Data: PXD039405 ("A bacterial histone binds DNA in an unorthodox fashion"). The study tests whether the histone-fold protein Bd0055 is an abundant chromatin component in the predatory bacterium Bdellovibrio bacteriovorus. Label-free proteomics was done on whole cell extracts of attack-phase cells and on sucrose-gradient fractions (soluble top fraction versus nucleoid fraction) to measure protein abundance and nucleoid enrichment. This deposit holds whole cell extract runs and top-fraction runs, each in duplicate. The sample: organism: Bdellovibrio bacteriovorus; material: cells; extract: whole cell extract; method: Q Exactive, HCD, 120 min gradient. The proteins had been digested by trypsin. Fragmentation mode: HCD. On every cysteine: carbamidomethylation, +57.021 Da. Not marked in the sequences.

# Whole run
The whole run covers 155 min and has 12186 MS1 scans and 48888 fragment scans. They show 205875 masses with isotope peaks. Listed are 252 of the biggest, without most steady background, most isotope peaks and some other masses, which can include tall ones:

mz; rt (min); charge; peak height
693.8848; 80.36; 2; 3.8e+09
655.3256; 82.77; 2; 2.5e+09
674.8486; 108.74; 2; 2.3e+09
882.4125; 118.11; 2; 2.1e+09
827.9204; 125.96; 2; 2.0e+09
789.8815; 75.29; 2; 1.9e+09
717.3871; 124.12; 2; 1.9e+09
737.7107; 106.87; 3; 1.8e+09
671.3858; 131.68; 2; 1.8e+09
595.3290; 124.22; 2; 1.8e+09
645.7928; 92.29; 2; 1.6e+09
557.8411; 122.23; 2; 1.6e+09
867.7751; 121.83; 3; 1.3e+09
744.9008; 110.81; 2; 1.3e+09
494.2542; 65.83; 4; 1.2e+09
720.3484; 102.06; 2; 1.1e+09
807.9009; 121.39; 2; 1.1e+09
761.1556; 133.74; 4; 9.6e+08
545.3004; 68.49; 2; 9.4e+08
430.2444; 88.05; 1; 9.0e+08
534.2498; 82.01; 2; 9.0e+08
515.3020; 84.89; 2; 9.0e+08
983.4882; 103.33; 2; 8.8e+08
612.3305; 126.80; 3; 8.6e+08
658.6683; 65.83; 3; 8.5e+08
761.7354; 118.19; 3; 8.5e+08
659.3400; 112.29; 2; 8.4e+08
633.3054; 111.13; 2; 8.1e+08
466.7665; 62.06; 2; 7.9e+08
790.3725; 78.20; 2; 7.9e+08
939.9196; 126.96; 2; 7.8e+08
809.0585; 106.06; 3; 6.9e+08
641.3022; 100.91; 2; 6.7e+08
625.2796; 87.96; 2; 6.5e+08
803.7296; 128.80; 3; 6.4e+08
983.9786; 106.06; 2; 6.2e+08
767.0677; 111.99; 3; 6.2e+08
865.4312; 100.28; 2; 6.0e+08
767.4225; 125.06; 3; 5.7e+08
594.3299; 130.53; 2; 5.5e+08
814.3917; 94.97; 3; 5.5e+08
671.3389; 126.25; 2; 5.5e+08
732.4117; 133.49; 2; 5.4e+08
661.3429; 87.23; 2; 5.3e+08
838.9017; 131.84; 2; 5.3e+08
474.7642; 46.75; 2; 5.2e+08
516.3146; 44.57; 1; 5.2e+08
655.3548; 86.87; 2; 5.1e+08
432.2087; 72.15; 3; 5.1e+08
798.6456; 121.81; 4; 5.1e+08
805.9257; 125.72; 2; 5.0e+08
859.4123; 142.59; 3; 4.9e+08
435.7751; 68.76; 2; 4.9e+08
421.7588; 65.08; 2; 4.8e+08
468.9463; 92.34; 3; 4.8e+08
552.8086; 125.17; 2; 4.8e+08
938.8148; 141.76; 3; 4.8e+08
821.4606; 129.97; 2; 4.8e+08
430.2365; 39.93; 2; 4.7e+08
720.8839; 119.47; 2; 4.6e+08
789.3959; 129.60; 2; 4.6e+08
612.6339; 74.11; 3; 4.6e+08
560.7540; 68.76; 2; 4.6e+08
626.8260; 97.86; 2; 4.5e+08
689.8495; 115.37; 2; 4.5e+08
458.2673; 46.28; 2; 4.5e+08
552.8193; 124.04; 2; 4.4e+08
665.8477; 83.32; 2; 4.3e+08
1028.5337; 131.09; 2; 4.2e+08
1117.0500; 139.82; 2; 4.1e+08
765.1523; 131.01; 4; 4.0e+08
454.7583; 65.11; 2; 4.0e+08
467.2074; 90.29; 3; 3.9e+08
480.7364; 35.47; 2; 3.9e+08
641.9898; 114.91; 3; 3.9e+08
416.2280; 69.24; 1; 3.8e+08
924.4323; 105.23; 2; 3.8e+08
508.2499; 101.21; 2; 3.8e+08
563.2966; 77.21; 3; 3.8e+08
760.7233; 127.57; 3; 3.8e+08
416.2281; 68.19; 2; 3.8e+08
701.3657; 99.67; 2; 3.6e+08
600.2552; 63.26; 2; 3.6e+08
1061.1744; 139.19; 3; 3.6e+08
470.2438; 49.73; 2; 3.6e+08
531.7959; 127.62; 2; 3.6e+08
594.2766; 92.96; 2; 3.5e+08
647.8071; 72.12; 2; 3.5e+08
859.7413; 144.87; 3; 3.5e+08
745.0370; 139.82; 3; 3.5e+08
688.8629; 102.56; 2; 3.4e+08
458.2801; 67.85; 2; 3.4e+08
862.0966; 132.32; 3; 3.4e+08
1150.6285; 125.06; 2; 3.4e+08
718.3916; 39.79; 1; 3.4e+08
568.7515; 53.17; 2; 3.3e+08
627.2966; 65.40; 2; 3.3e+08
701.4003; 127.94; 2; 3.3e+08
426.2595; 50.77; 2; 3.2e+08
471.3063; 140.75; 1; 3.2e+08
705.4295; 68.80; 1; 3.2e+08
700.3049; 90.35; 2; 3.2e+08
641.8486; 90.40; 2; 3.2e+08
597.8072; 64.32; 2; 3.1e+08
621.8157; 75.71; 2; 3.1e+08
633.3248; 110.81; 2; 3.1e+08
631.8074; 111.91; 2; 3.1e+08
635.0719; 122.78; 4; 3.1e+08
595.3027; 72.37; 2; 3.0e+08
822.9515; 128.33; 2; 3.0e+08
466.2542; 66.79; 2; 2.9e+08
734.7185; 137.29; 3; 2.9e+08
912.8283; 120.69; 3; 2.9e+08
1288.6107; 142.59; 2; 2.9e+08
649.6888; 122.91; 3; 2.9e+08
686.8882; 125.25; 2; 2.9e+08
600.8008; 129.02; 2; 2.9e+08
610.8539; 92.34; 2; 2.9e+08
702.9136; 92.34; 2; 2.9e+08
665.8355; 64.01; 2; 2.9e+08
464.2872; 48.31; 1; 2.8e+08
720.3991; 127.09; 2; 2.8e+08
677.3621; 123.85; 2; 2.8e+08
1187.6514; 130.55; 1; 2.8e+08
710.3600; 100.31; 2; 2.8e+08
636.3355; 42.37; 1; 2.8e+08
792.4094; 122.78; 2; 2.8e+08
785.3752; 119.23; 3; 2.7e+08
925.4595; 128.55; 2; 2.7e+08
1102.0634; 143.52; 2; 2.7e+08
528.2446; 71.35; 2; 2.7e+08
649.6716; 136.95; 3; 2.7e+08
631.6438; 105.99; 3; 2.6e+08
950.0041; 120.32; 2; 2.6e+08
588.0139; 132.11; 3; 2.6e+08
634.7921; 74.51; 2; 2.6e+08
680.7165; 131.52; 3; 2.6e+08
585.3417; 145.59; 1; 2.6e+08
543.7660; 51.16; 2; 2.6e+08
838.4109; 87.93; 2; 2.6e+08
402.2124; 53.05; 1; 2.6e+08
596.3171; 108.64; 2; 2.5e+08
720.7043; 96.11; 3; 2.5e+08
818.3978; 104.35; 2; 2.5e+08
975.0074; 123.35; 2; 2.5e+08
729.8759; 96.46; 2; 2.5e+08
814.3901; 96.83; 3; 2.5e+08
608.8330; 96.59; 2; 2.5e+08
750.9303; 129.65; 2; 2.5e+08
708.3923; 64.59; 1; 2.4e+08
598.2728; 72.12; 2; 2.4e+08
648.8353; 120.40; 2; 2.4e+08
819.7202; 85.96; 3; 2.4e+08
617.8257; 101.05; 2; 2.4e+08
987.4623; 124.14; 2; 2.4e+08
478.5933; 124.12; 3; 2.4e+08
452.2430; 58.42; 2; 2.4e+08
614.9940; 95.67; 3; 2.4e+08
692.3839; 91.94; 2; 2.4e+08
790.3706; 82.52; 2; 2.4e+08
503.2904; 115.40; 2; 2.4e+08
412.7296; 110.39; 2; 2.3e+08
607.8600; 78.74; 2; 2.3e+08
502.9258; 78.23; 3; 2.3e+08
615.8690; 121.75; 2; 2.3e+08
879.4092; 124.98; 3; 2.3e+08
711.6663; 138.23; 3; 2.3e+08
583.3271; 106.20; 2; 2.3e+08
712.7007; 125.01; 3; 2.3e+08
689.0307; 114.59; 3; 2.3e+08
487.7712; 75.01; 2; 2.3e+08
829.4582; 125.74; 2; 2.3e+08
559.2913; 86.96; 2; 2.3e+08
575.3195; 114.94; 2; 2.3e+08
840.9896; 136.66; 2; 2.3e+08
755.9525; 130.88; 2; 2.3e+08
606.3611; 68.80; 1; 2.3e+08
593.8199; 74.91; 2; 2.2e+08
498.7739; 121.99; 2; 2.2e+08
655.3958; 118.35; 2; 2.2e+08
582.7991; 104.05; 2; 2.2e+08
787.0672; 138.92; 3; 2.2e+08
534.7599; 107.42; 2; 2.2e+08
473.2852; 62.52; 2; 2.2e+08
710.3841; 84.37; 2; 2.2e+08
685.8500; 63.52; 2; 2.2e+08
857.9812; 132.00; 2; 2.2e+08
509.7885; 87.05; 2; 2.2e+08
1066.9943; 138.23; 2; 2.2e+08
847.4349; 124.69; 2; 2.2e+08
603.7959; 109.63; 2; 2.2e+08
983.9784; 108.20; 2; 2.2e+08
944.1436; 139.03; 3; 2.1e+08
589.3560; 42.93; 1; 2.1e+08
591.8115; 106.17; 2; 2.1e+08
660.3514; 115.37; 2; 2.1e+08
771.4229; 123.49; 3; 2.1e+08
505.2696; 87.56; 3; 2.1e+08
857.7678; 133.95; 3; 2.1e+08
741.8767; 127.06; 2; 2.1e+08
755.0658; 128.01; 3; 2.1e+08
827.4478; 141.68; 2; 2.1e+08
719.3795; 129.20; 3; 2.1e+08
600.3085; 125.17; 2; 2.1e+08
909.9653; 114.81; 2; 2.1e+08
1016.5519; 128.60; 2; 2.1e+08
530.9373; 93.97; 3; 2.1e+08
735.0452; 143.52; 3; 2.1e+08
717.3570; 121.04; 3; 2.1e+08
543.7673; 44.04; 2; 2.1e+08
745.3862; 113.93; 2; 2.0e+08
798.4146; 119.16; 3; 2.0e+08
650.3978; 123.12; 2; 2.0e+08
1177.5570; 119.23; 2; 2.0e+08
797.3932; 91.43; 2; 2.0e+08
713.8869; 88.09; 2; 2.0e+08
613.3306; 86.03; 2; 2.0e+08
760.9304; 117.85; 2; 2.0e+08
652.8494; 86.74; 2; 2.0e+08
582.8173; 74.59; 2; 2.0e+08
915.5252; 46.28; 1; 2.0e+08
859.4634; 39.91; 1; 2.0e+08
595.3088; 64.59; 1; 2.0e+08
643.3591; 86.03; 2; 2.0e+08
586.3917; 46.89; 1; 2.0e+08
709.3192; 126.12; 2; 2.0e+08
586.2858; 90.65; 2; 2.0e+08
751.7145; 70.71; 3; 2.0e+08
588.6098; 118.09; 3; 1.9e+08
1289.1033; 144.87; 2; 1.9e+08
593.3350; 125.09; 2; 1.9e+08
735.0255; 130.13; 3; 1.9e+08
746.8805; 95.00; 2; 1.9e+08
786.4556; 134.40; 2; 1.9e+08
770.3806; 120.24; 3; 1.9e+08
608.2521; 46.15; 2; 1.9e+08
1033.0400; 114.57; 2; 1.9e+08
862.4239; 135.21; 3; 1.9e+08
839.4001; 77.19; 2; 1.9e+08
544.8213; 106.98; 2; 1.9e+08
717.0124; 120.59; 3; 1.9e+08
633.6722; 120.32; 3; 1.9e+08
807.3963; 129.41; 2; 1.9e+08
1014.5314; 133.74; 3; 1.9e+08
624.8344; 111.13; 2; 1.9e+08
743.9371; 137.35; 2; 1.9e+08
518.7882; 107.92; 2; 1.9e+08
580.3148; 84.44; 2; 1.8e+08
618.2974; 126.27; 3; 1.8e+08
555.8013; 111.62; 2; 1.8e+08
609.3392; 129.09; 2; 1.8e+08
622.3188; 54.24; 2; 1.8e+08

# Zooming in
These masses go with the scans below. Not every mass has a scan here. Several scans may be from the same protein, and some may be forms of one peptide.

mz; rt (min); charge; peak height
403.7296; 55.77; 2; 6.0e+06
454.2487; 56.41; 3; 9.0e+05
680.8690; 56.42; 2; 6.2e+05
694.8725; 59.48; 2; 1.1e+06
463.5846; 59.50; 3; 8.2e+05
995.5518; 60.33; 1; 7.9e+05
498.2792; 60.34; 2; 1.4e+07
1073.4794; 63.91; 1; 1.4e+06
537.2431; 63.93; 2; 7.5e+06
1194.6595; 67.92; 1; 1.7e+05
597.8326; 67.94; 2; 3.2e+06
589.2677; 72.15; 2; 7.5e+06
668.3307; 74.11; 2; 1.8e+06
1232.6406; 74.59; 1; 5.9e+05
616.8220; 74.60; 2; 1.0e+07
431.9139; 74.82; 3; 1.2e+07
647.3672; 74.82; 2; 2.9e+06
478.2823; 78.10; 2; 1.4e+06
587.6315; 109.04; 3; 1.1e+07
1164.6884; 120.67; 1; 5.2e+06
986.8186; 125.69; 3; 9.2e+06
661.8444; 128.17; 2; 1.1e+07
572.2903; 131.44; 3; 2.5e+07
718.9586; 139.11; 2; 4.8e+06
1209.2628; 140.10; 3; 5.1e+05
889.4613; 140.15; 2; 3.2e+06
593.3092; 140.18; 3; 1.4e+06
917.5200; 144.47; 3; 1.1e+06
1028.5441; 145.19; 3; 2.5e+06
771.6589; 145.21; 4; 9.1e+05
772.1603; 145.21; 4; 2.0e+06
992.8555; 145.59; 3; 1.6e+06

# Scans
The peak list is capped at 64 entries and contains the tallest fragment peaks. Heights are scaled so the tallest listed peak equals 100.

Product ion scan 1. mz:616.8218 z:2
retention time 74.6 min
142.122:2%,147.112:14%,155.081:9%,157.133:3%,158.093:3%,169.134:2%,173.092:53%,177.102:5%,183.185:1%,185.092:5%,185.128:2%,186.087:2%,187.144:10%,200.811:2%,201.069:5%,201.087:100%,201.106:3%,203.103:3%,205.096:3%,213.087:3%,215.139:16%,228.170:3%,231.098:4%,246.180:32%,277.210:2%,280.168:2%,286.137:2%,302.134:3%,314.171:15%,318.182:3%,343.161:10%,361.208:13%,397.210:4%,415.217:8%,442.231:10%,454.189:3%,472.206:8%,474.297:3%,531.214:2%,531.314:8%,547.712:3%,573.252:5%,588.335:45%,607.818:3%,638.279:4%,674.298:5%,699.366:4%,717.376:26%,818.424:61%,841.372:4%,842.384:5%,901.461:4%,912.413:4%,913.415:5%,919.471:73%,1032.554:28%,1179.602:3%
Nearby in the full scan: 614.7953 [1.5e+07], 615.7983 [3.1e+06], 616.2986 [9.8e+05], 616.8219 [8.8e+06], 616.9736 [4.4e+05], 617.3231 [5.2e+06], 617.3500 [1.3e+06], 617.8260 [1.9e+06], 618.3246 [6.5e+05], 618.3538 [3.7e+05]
Fragment matches:
y1 147.11
a2 173.09
int TT-H2O 185.09
int LT-CO 187.14
b2 201.09
int TT 203.10
int TE-H2O 213.09
int LT 215.14
y2-H2O 228.17
int TE 231.10
y2 246.18
int GLD 286.14
b3 314.17
int GGLD 343.16
y3 361.21
b4-H2O 397.21
b4 415.22
y5 531.31
y6 588.34
precursor-H2O++ 607.82
y7-H2O 699.37
y7 717.38
y8 818.42
y9-H2O 901.46
y9 919.47
y10 1032.55
Proposed peptides:
* AELTTEGGLDVK [near certain]
From: Pyridoxine 5'-phosphate synthase (pdxJ, Q3V7R4)

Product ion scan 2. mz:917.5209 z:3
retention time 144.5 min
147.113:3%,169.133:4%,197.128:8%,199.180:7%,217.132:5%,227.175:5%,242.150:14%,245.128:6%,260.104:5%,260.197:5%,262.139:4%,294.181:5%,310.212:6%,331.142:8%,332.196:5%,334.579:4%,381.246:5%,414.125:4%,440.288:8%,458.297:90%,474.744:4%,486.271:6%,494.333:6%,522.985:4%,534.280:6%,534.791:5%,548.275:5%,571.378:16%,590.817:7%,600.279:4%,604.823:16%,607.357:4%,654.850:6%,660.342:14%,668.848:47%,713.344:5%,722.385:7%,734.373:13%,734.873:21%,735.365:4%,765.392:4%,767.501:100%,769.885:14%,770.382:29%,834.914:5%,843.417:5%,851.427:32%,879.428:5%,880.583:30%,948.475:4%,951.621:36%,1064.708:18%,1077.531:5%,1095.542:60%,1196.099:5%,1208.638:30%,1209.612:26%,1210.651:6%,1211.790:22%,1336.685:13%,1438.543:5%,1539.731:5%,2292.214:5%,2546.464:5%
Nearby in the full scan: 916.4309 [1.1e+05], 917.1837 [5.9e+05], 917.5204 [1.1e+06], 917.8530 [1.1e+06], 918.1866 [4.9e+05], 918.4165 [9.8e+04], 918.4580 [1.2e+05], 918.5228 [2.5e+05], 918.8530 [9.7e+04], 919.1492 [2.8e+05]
Fragment matches:
y1 147.11
int PV-CO 169.13
int PV 197.13
int PF-CO 217.13
int IQ 242.15
int PF 245.13
int QM 260.10
y2 260.20
int LPV 310.21
int QMA 331.14
int AFL 332.20
y4-H2O 440.29
y4 458.30
b9++ 474.74
int PFIQ 486.27
b10++ 548.28
y5 571.38
b11++ 604.82
b6 607.36
b12-NH3++ 660.34
b12++ 668.85
b7 722.39
b13++ 734.37
b13++ 13C 734.87
y7 767.50
b14++ 769.89
b14++ 13C 770.38
b15-NH3++ 834.91
b15++ 843.42
b8 851.43
y8 880.58
b9 948.48
y9 951.62
y10 1064.71
b10-H2O 1077.53
b10 1095.54
b11 1208.64
y11 1211.79
b12 1336.69
b21 2292.21
Proposed peptides:
* SLGVHLDEPFIQMAFLALPVIPTLK at M+1 [near certain]
From: Adenine deaminase (ade, Q6MJY0)

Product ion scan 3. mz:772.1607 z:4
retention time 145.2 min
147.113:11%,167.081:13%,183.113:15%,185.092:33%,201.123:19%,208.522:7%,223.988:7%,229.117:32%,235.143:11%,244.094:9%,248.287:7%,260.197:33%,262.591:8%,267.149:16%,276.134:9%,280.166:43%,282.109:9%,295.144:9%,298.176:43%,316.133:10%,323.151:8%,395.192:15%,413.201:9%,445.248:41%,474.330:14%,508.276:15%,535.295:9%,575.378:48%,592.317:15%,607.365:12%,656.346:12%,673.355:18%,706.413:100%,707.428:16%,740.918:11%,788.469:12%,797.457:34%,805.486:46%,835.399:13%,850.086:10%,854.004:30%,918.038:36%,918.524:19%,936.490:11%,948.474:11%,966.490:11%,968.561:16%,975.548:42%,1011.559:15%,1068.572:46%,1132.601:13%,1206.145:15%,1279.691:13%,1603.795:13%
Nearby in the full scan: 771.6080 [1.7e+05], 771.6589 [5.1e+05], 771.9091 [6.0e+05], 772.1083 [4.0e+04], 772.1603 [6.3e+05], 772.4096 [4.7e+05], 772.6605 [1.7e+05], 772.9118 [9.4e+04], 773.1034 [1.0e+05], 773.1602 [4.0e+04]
Fragment matches:
y1 147.11
int PS-H2O 167.08
int PS 185.09
a2 201.12
b2 229.12
int QD 244.09
y2 260.20
int FF-CO 267.15
int FQ 276.13
int FF 295.14
a3 298.18
b4-H2O 395.19
b4 413.20
int PSIF 445.25
y4 474.33
b5-H2O 508.28
y5 575.38
int PSIFF 592.32
b6 673.36
y6 706.41
y13++ 740.92
y7-NH3 788.47
y14++ 797.46
y7 805.49
y15++ 854.00
y16++ 918.04
b8 948.47
y8 968.56
y17++ 975.55
y19++ 1068.57
y20++ 1132.60
y21++ 1206.15
y22++ 1279.69
b14 1603.80
Proposed peptides:
* LDPSIFFQDADQLIRPSTAYVMTTLLK at M+2 [near certain]
From: Penicillin-binding protein 1A (mrcA, Q6MRC8)

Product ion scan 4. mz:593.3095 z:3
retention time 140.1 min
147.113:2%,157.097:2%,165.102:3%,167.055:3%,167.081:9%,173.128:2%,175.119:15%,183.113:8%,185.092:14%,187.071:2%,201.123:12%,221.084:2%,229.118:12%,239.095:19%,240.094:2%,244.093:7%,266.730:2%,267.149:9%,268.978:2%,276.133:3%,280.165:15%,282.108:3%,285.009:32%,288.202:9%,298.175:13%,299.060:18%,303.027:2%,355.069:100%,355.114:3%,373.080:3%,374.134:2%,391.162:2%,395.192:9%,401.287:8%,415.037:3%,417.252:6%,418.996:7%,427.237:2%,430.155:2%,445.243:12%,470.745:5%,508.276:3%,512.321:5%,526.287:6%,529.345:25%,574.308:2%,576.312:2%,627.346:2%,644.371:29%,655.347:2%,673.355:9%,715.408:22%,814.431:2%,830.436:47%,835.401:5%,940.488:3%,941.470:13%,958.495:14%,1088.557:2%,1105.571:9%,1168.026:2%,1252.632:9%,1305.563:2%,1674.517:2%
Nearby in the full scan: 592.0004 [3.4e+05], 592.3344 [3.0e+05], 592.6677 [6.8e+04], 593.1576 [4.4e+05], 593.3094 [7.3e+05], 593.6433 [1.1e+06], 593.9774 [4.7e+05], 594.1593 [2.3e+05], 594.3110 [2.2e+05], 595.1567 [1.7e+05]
Fragment matches:
int PS-CO 157.10
int PS-H2O 167.08
y1 175.12
int PS 185.09
int DA 187.07
a2 201.12
b2 229.12
int QD 244.09
int FQ 276.13
y2 288.20
a3 298.18
int FQD 391.16
b4-H2O 395.19
y3 401.29
int QDAD 430.16
int PSIF 445.24
y8-H2O++ 470.75
b5-H2O 508.28
y4-NH3 512.32
b5 526.29
y4 529.35
y5-NH3 627.35
y5 644.37
b6-H2O 655.35
b6 673.36
y6 715.41
y7 830.44
y8-H2O 940.49
y8-NH3 941.47
y8 958.50
y9 1105.57
y10 1252.63
Proposed peptides:
* LDPSIFFQDADQLIR [near certain]
From: Penicillin-binding protein 1A (mrcA, Q6MRC8)

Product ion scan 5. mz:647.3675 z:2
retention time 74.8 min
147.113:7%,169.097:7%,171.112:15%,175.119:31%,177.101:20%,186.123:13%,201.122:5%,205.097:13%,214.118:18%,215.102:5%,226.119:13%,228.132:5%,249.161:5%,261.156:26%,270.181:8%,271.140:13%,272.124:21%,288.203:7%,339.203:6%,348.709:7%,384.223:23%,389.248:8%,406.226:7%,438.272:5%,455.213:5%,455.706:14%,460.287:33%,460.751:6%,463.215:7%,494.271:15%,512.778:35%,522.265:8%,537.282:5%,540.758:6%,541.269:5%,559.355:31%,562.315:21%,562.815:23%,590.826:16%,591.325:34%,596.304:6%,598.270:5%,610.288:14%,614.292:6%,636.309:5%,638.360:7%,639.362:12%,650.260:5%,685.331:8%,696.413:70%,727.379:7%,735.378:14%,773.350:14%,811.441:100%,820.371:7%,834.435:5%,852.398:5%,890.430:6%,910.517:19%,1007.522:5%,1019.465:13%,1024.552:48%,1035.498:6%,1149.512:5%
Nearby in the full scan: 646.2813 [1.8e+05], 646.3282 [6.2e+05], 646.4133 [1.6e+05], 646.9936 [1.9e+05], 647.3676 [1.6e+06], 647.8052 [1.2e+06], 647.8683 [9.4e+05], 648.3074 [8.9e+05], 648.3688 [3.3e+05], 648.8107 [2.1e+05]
Fragment matches:
b2 171.11
y1 175.12
int VN-CO 186.12
int VN 214.12
b3 270.18
int GVN 271.14
y2 288.20
y6++ 348.71
b4 384.22
y3 389.25
y7++ 406.23
y4 460.29
y9++ 512.78
y5 559.36
y10++ 562.32
y10++ 13C 562.82
y11++ 590.83
precursor-H2O++ 638.36
y6 696.41
b7 735.38
y7 811.44
b8 834.44
y8 910.52
y9-NH3 1007.52
y9 1024.55
Proposed peptides:
* LGVNVDHVATLR [near certain]
From: Pyridoxine 5'-phosphate synthase (pdxJ, Q3V7R4)
Another precursor seems to contribute: VDGLHYFSDNK/2 at m/z 647.81, with y1 147.11, b2 215.10, y2 261.16, b3 272.12, y4 463.22, b5 522.27, b6 685.33, y6 773.35

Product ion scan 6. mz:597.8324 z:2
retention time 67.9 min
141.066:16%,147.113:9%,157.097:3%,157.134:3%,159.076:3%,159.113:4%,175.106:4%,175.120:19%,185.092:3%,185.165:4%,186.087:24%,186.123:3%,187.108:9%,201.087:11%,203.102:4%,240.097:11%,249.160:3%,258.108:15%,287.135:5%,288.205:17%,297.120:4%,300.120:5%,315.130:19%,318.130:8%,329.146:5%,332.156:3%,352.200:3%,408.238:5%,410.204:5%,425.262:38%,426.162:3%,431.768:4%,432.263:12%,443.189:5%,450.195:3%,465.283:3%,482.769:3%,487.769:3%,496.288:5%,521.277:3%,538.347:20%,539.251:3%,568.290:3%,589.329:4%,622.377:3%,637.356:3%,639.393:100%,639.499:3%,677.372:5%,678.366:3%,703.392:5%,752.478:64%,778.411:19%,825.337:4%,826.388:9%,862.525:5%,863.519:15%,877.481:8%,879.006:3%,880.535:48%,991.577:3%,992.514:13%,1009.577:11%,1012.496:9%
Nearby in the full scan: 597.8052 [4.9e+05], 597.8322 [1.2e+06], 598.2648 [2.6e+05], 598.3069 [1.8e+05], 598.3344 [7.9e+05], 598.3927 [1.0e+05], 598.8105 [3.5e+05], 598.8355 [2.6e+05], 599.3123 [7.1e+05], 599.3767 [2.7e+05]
Fragment matches:
y1 175.12
b3 186.09
int AE 201.09
int EQ-H2O 240.10
int EQ 258.11
a4 287.14
y2 288.21
b4-H2O 297.12
b4 315.13
int AEQ 329.15
int TIH 352.20
y3-NH3 408.24
y3 425.26
b5-NH3 426.16
y7-H2O++ 431.77
y7-NH3++ 432.26
b5 443.19
int ITIH 465.28
y8-H2O++ 496.29
y4 538.35
b6-NH3 539.25
y5 639.39
y6 752.48
y7-H2O 862.53
y7 880.54
y8-H2O 991.58
y8 1009.58
Proposed peptides:
* GGAEQITIHLR [near certain]
From: Pyridoxine 5'-phosphate synthase (pdxJ, Q3V7R4)

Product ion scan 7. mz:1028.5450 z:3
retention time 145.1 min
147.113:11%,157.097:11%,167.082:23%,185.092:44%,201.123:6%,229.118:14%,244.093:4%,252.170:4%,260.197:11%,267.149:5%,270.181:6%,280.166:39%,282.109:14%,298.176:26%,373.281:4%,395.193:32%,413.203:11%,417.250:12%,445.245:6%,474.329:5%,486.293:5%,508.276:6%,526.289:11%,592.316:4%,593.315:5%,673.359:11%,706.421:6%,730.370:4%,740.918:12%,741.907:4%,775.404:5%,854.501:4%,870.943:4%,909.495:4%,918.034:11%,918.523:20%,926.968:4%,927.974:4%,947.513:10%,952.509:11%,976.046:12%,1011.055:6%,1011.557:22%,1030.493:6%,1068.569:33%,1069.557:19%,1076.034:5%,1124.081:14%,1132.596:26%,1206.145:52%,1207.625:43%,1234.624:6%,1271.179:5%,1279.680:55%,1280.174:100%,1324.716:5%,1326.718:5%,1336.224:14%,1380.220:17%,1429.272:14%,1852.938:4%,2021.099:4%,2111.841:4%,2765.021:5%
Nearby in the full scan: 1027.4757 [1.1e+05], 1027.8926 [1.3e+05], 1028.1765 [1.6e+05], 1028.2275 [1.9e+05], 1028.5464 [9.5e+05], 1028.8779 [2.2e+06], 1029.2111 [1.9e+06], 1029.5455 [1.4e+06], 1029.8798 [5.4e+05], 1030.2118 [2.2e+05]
Relative to scan 4, the neutral mass is about 1305.71 Da heavier. The peaks in common include scan 4's b2, b5 and b6. Moved by the same mass: scan 4's y6 to 2021.10 (y18 here).
Fragment matches:
y1 147.11
int PS-CO 157.10
int PS-H2O 167.08
int PS 185.09
a2 201.12
b2 229.12
int QD 244.09
y2 260.20
a3 298.18
y3 373.28
b4-H2O 395.19
b4 413.20
int PSIF 445.25
y4 474.33
b5-H2O 508.28
b5 526.29
int PSIFF 592.32
b6 673.36
y6 706.42
y13++ 740.92
y16++ 918.03
y25+++ 952.51
y18++ 1011.06
y19++ 1068.57
y20-NH3++ 1124.08
y20++ 1132.60
y21++ 1206.15
y22-NH3++ 1271.18
y22++ 1279.68
y22++ 13C 1280.17
y12 1324.72
y23++ 1336.22
y18 2021.10
Proposed peptides:
* LDPSIFFQDADQLIRPSTAYVMTTLLK [near certain]
From: Penicillin-binding protein 1A (mrcA, Q6MRC8)

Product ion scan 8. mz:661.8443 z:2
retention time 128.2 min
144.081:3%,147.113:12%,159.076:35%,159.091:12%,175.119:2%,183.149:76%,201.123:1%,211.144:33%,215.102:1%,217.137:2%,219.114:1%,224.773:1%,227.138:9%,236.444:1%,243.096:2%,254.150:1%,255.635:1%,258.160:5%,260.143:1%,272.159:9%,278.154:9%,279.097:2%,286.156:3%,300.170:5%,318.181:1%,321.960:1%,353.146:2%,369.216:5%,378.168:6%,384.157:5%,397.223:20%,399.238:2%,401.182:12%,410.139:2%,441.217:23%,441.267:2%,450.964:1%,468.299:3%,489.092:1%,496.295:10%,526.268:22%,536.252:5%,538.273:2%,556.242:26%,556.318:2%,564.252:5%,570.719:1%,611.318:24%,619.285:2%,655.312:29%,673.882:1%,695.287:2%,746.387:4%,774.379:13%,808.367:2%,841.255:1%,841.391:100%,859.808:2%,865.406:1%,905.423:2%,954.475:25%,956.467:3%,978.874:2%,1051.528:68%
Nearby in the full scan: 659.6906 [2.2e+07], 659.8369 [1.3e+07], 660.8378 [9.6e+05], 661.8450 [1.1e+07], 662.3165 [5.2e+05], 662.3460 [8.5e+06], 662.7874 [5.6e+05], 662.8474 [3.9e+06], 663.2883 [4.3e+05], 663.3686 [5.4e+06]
Fragment matches:
y1 147.11
b2 159.08
imm. W 159.09
int LP-CO 183.15
int LP 211.14
int VD 215.10
b3-H2O 254.15
int WV-CO 258.16
y2-H2O 260.14
b3 272.16
y2 278.15
int DY 279.10
int WV 286.16
int IW 300.17
b4 369.22
int VDY 378.17
int PIW 397.22
int IWV 399.24
int WVD 401.18
int DYM 410.14
y3 441.22
int PIWV 496.30
y8++ 526.27
y4 556.24
int PIWVD 611.32
y5 655.31
int PIWVDY 774.38
y6 841.39
y7 954.48
y8 1051.53
Proposed peptides:
* SALPIWVDYMK [near certain]
From: Penicillin-binding protein 1A (mrcA, Q6MRC8)

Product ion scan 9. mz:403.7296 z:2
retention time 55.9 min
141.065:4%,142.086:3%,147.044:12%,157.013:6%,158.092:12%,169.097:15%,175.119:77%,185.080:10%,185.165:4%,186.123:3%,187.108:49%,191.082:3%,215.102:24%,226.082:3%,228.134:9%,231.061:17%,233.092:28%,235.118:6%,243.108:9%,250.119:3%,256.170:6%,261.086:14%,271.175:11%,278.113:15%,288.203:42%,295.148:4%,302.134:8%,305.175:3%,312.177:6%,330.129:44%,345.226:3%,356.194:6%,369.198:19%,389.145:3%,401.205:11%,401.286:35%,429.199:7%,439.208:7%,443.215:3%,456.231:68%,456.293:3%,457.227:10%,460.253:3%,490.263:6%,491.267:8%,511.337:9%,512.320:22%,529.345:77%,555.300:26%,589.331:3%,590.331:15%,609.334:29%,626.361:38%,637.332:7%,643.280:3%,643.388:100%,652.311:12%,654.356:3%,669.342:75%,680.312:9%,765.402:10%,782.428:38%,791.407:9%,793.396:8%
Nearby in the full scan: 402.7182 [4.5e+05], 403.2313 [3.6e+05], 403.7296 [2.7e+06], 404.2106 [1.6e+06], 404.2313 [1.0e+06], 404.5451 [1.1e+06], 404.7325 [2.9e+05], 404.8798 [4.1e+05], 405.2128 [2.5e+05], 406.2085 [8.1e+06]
Fragment matches: nothing assigned
Proposed peptides: unknown

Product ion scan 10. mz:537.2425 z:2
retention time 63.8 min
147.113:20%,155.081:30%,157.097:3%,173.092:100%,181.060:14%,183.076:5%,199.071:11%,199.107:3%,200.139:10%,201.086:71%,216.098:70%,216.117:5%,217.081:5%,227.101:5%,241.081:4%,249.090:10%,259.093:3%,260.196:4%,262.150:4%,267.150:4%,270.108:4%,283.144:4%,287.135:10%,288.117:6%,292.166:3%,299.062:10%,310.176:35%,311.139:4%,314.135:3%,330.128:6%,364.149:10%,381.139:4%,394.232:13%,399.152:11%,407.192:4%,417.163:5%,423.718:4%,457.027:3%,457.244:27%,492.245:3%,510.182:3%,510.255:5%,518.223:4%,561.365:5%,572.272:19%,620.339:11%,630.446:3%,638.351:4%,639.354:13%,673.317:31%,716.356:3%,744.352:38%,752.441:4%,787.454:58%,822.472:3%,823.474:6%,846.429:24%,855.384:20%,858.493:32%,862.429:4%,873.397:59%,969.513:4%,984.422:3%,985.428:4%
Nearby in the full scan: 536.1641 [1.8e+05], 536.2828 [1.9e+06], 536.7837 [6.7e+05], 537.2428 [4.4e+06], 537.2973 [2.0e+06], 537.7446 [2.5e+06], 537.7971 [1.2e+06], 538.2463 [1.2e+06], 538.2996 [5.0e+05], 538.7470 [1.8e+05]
Fragment matches:
y1 147.11
a2 173.09
b2-H2O 183.08
int TD-H2O 199.07
b2 201.09
int TD 217.08
int EE-H2O 241.08
int EE 259.09
int ATD-H2O 270.11
int FY-CO 283.14
int ATD 288.12
y2-H2O 292.17
y2 310.18
int FY 311.14
b3 330.13
int TDF 364.15
int EATD 417.16
y3 457.24
y4 572.27
y5 673.32
y6 744.35
y7-H2O 855.38
y7 873.40
y8-H2O 984.42
y8-H2O 13C 985.43
Proposed peptides:
* AEEATDFYK [near certain]
From: Penicillin-binding protein 1A (mrcA, Q6MRC8)

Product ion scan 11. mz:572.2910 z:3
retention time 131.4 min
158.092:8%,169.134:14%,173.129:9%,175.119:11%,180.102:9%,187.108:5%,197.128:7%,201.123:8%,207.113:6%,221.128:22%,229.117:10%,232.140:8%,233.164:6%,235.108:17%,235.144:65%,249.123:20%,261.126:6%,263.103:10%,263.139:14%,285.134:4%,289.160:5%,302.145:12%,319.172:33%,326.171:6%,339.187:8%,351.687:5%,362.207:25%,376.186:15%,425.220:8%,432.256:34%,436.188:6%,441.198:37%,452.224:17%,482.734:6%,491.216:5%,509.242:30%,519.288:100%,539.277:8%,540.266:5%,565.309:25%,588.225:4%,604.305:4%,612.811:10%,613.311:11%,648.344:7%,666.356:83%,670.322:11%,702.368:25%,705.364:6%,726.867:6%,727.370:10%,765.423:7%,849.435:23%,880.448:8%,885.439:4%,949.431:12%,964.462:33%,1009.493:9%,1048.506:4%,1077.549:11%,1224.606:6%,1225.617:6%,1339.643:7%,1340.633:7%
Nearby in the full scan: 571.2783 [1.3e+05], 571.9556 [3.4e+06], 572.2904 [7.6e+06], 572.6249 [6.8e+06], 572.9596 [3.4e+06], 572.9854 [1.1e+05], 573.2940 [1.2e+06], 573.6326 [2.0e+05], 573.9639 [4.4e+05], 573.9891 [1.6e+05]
Fragment matches:
y1-NH3 158.09
y1 175.12
a2 235.14
b2 263.14
y2 289.16
y5++ 351.69
int IDF 376.19
y6++ 425.22
y3 452.22
y7++ 482.73
int DFLD 491.22
y8++ 539.28
y4 565.31
y9++ 612.81
y9++ 13C 613.31
y10++ 670.32
y5 702.37
y11++ 726.87
y11++ 13C 727.37
y6 849.44
y7 964.46
y8 1077.55
y9 1224.61
y9 13C 1225.62
y10 1339.64
Proposed peptides:
* YVIDFLDFHIYNR [toss-up]
* YVIDFLDFHLYNR [toss-up]
From: Lipoprotein signal peptidase (lspA, Q6MI15)

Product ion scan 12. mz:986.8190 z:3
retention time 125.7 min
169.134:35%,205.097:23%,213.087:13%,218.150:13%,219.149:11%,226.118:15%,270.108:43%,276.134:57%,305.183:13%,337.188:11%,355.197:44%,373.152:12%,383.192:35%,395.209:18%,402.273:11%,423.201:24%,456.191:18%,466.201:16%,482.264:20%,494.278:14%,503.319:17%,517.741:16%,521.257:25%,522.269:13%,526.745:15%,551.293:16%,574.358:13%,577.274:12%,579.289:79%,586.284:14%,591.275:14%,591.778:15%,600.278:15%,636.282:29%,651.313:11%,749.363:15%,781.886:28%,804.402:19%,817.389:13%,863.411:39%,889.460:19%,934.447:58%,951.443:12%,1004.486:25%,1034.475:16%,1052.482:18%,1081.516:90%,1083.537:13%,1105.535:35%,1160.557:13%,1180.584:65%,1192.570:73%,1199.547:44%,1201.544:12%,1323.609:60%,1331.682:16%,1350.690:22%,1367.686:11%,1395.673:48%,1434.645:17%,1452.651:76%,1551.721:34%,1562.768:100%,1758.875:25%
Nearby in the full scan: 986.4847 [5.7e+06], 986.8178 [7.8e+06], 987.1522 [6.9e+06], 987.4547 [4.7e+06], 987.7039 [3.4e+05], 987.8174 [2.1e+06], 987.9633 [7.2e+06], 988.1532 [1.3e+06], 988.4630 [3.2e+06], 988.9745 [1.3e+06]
Fragment matches:
b4++ 205.10
int PD 213.09
int PQ 226.12
int PDG 270.11
y3 305.18
int PQM(ox) 373.15
int PDGI 383.19
y8-H2O++ 423.20
b5 466.20
int PDGIV 482.26
b10-H2O++ 517.74
y5 521.26
b10++ 526.75
a6 551.29
b6 579.29
b11-H2O++ 591.28
b11-H2O++ 13C 591.78
b11++ 600.28
y6 636.28
y7 749.36
y15++ 781.89
b8 804.40
y8 863.41
y9 934.45
b9 951.44
b10-H2O 1034.48
b10 1052.48
y10 1081.52
y11 1180.58
b11 1199.55
b13-CH4SO 1331.68
y13 1350.69
a13 1367.69
b13 1395.67
y15 1562.77
y17 1758.88
Proposed peptides:
* AAHEGLPQM(ox)TFPVPDGIVFANIDSETGK at M+1 [near certain]
From: Penicillin-binding protein 1A (mrcA, Q6MRC8)

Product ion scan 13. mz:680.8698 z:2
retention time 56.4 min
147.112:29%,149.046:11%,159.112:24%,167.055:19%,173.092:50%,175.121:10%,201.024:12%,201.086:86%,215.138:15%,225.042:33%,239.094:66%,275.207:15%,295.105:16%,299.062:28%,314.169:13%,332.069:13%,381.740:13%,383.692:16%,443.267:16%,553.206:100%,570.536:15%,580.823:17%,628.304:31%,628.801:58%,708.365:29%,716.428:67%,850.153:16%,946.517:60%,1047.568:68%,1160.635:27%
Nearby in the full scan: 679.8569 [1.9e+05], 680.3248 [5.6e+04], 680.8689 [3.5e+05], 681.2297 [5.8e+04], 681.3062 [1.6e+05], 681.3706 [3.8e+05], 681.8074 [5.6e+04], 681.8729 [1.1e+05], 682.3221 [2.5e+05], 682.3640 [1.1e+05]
Against scan 1, the neutral mass is about 128.10 Da heavier. The peaks in common include that scan's b2, b3 and y1. Moved by the same mass: scan 1's y6 to 716.43 (y7 here), y8 to 946.52 (y9 here), y9 to 1047.57 (y10 here), y10 to 1160.64 (y11 here).
Fragment matches:
y1 147.11
a2 173.09
b2 201.09
int LT 215.14
y2 275.21
b3 314.17
y11++ 580.82
y7 716.43
y9 946.52
y10 1047.57
y11 1160.64
Proposed peptides:
* AELTTEGGLDVKK [near certain]
From: Pyridoxine 5'-phosphate synthase (pdxJ, Q3V7R4)

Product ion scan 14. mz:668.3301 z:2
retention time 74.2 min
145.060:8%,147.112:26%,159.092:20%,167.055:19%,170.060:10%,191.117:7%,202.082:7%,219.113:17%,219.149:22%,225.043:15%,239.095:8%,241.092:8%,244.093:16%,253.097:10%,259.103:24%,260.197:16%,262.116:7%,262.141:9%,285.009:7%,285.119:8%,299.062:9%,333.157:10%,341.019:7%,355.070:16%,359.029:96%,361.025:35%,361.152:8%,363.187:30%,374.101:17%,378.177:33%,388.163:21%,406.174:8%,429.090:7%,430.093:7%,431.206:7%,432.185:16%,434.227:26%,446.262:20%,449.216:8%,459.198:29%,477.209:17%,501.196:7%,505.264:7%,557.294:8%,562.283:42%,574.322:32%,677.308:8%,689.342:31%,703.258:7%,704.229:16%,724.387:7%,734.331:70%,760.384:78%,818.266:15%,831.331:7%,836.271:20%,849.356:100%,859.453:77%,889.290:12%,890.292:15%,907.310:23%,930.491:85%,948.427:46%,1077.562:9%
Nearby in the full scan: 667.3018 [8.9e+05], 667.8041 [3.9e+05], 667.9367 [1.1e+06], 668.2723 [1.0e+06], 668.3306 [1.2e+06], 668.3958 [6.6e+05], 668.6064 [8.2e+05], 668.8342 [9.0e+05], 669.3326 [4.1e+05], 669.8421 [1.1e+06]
Fragment matches:
b2 145.06
y1 147.11
b3 202.08
b4-H2O 241.09
b4 259.10
y2 260.20
int GGF 262.12
int GGFA 333.16
a5 378.18
b5-H2O 388.16
b5 406.17
y4 446.26
a6 449.22
b6-H2O 459.20
b6 477.21
y5-NH3 557.29
y5 574.32
y6 689.34
y7 760.38
y8 859.45
y9 930.49
y10 1077.56
Proposed peptides:
* SGGGFAVADQGEIK [near certain]
From: Adenine deaminase (ade, Q6MJY0)

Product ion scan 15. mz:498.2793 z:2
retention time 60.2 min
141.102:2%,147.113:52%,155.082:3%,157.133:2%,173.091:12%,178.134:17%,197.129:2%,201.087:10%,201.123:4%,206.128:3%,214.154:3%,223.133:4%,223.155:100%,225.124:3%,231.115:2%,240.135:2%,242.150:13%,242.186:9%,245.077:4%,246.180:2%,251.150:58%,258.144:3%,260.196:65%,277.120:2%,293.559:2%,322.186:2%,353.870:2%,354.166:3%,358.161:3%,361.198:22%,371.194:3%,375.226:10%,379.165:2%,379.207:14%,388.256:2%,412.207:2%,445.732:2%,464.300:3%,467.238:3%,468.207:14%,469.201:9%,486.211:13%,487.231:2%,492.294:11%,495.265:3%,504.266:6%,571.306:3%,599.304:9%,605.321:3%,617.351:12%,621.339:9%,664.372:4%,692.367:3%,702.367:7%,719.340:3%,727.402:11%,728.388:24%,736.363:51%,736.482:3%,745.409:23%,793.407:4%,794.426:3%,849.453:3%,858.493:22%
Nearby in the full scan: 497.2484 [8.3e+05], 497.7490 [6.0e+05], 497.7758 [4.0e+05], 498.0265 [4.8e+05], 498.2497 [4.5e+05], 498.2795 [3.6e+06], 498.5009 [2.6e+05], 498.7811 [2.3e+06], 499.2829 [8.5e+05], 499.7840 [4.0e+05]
Fragment matches:
y1 147.11
int IQ-CO 214.15
a2 223.16
int IQ 242.15
y2-H2O 242.19
int ED 245.08
b2 251.15
y2 260.20
int LED 358.16
b3-H2O 361.20
int QLE 371.19
y3 375.23
b3 379.21
a4 464.30
b4 492.29
y4 504.27
y5 617.35
b5 621.34
b6-NH3 719.34
y6-H2O 727.40
y6-NH3 728.39
b6 736.36
y6 745.41
b7 849.45
y7 858.49
Proposed peptides:
* HIQLEDLK [near certain]
From: Pyridoxine 5'-phosphate synthase (pdxJ, Q3V7R4)

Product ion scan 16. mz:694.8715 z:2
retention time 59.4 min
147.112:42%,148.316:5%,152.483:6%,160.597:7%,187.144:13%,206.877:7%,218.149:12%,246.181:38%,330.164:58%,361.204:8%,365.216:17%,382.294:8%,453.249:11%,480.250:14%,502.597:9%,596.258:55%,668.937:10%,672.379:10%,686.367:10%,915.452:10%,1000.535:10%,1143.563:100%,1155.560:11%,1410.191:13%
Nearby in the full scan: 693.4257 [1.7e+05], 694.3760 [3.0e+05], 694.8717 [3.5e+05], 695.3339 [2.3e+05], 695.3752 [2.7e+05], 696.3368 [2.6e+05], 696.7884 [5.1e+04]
Against scan 1, this peptide measures about 156.10 Da heavier. The peaks in common include that scan's y1, y2 and y3.
Fragment matches:
y1 147.11
y2 246.18
y3 361.20
b4-NH3 453.25
b9 915.45
b11 1143.56
Proposed peptides:
* RAELTTEGGLDVK [very likely]
From: Pyridoxine 5'-phosphate synthase (pdxJ, Q3V7R4)

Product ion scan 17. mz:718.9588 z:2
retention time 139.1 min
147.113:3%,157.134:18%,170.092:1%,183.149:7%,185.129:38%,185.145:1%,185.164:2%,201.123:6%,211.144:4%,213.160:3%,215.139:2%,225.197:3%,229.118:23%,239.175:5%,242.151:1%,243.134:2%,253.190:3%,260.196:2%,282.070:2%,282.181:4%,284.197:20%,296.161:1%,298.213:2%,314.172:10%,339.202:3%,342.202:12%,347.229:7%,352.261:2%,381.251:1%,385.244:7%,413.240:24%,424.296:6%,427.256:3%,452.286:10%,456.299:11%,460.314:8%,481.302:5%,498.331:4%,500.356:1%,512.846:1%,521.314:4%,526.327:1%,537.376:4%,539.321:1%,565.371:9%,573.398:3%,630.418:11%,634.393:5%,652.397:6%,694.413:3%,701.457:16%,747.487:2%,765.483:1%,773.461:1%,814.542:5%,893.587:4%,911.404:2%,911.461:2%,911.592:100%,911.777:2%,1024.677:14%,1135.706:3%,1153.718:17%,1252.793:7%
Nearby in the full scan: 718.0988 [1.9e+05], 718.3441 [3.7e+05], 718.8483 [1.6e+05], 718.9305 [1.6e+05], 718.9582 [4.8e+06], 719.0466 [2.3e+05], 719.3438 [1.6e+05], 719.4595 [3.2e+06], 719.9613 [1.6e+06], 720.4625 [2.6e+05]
Fragment matches:
y1 147.11
a2 157.13
int LP-CO 183.15
b2 185.13
int LV-CO 185.16
int LS 201.12
int LP 211.14
int LV 213.16
int EL-CO 215.14
int VE 229.12
int IAG 242.15
int EL 243.13
y2 260.20
int PIA 282.18
b3 284.20
int PIAG 339.20
int LVE 342.20
y3 347.23
a4 385.24
b4 413.24
int PIAGL 452.29
y9++ 456.30
y4 460.31
a5 498.33
y10++ 512.85
b5 526.33
int PIAGLL 565.37
y5 573.40
y6 630.42
y7 701.46
y8 814.54
y9-H2O 893.59
y9 911.59
y10 1024.68
y11-H2O 1135.71
y11 1153.72
y12 1252.79
Proposed peptides:
* ALVELPIAGLLSLK [near certain]
From: Adenine deaminase (ade, Q6MJY0)

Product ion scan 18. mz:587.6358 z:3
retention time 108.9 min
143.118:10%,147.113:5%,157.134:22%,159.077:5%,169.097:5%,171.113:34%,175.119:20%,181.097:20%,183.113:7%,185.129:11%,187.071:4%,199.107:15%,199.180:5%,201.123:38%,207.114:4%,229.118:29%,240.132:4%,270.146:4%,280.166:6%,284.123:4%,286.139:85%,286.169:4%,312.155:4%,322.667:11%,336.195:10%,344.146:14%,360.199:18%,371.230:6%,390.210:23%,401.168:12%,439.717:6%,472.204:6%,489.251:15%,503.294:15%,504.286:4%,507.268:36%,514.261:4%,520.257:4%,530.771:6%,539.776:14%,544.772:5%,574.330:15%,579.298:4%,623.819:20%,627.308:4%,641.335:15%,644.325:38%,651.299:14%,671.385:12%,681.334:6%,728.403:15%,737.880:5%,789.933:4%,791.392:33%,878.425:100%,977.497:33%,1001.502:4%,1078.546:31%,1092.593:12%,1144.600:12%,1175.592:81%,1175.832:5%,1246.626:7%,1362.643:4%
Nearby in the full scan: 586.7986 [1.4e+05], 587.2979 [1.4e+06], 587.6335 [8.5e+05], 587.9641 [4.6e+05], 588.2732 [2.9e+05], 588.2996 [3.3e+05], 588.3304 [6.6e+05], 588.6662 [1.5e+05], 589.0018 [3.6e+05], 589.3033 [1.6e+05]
Fragment matches: nothing assigned
Proposed peptides: unidentified

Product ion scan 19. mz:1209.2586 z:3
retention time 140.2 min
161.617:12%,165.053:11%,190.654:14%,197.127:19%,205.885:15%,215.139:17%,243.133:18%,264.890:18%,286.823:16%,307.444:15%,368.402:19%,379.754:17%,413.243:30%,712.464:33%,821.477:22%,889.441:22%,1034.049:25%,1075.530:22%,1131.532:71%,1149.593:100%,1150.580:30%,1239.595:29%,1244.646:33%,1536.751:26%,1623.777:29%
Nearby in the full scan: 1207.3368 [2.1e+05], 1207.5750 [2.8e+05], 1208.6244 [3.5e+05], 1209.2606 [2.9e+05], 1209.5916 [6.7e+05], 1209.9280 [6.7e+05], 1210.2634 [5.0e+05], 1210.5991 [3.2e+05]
Fragment matches:
b4 413.24
b8-H2O 889.44
y11 1131.53
b10 1149.59
y12 1244.65
y14 1536.75
y15 1623.78
Proposed peptides:
* IGIEISM(ox)FIEPSLEQVEASYEIGADAVEFHTGK [long shot]
* IGIEISM(ox)FIEPSIEQVEASYEIGADAVEFHTGK [long shot]
From: Pyridoxine 5'-phosphate synthase (pdxJ, Q3V7R4), if the peptide is right

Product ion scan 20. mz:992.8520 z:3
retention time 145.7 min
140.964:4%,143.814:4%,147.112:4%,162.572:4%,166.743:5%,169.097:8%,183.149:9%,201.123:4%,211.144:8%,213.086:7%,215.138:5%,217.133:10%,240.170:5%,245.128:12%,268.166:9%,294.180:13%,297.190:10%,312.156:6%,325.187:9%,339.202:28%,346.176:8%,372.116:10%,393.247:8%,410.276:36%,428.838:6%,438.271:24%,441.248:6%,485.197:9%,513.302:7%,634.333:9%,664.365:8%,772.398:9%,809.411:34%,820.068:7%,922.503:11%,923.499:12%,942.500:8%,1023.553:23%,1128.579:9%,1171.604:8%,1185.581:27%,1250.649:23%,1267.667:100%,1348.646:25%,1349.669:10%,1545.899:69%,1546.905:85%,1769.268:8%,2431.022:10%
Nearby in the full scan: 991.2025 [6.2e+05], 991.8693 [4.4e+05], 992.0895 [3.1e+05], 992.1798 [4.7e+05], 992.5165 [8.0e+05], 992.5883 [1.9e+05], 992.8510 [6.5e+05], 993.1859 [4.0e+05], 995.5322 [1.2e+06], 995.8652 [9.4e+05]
Fragment matches: nothing assigned
Proposed peptides: no confident match

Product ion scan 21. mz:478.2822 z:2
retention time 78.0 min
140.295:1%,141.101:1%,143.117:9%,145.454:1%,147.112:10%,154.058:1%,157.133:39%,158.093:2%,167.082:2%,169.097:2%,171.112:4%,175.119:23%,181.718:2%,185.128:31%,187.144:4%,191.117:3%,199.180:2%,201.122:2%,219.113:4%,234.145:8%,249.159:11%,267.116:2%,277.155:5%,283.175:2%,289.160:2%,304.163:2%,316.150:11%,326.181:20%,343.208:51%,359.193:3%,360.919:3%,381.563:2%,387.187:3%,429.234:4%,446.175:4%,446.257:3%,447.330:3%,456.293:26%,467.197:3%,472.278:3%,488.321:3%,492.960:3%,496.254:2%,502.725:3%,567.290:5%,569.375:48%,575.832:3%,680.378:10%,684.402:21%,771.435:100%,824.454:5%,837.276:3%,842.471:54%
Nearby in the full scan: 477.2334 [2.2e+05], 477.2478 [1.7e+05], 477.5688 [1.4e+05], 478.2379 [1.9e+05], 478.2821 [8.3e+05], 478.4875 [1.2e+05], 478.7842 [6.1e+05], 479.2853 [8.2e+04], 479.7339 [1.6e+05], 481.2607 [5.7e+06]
Fragment matches:
int PA-CO 141.10
a2 157.13
y1-NH3 158.09
int PA 169.10
y1 175.12
b2 185.13
int SDL 316.15
y3-NH3 326.18
y3 343.21
a4 359.19
b4 387.19
int SDLL 429.23
y4 456.29
y5 569.38
y6 684.40
y7 771.44
y8-H2O 824.45
y8 842.47
Proposed peptides:
* IASDLLPAR [near certain]
From: Adenine deaminase (ade, Q6MJY0)

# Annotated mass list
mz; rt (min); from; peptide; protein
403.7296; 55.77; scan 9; unknown; -
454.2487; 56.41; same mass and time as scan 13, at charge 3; AELTTEGGLDVKK; pdxJ
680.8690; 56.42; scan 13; AELTTEGGLDVKK; pdxJ
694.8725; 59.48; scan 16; RAELTTEGGLDVK; pdxJ
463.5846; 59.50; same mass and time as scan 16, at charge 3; RAELTTEGGLDVK; pdxJ
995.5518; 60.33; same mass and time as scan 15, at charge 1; HIQLEDLK; pdxJ
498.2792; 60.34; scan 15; HIQLEDLK; pdxJ
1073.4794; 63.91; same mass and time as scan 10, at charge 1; AEEATDFYK; mrcA
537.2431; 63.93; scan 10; AEEATDFYK; mrcA
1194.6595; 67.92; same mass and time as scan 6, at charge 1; GGAEQITIHLR; pdxJ
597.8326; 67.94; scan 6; GGAEQITIHLR; pdxJ
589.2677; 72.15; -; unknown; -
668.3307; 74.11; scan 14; SGGGFAVADQGEIK; ade
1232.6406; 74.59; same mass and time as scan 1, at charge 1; AELTTEGGLDVK; pdxJ
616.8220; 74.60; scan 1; AELTTEGGLDVK; pdxJ
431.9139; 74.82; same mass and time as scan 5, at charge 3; LGVNVDHVATLR; pdxJ
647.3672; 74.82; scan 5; LGVNVDHVATLR; pdxJ
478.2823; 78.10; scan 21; IASDLLPAR; ade
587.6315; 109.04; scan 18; unknown; -
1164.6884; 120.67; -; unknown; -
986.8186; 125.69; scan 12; AAHEGLPQM(ox)TFPVPDGIVFANIDSETGK at M+1; mrcA
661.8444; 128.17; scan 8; SALPIWVDYMK; mrcA
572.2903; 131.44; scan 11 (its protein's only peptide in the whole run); YVIDFLDFHIYNR (I or L uncertain); lspA (rests on one peptide)
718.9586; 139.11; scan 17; ALVELPIAGLLSLK; ade
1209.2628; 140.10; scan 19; IGIEISM(ox)FIEPSLEQVEASYEIGADAVEFHTGK (only a guess); pdxJ, if the peptide is right
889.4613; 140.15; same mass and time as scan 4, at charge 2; LDPSIFFQDADQLIR; mrcA
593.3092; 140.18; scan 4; LDPSIFFQDADQLIR; mrcA
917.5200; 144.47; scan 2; SLGVHLDEPFIQMAFLALPVIPTLK at M+1; ade
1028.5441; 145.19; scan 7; LDPSIFFQDADQLIRPSTAYVMTTLLK; mrcA
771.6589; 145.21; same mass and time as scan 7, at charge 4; LDPSIFFQDADQLIRPSTAYVMTTLLK; mrcA
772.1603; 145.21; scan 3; LDPSIFFQDADQLIRPSTAYVMTTLLK at M+2; mrcA
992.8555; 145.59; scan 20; unknown; -

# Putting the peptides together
- Scans 1, 5, 6, 13, 15 and 16: 6 peptides of Pyridoxine 5'-phosphate synthase (pdxJ, Q3V7R4). These scans cover residues 7-18, 40-50, 55-62 and 101-114 of its 241 residues. Scan 19 may belong here too.
- Scans 2, 14, 17 and 21: 4 peptides of Adenine deaminase (ade, Q6MJY0). These scans cover residues 11-19, 496-523 and 541-565 of its 586 residues.
- Scans 3, 4, 7, 8, 10 and 12: 5 peptides of Penicillin-binding protein 1A (mrcA, Q6MRC8). These scans cover residues 729-755, 820-858 and 885-893 of its 898 residues.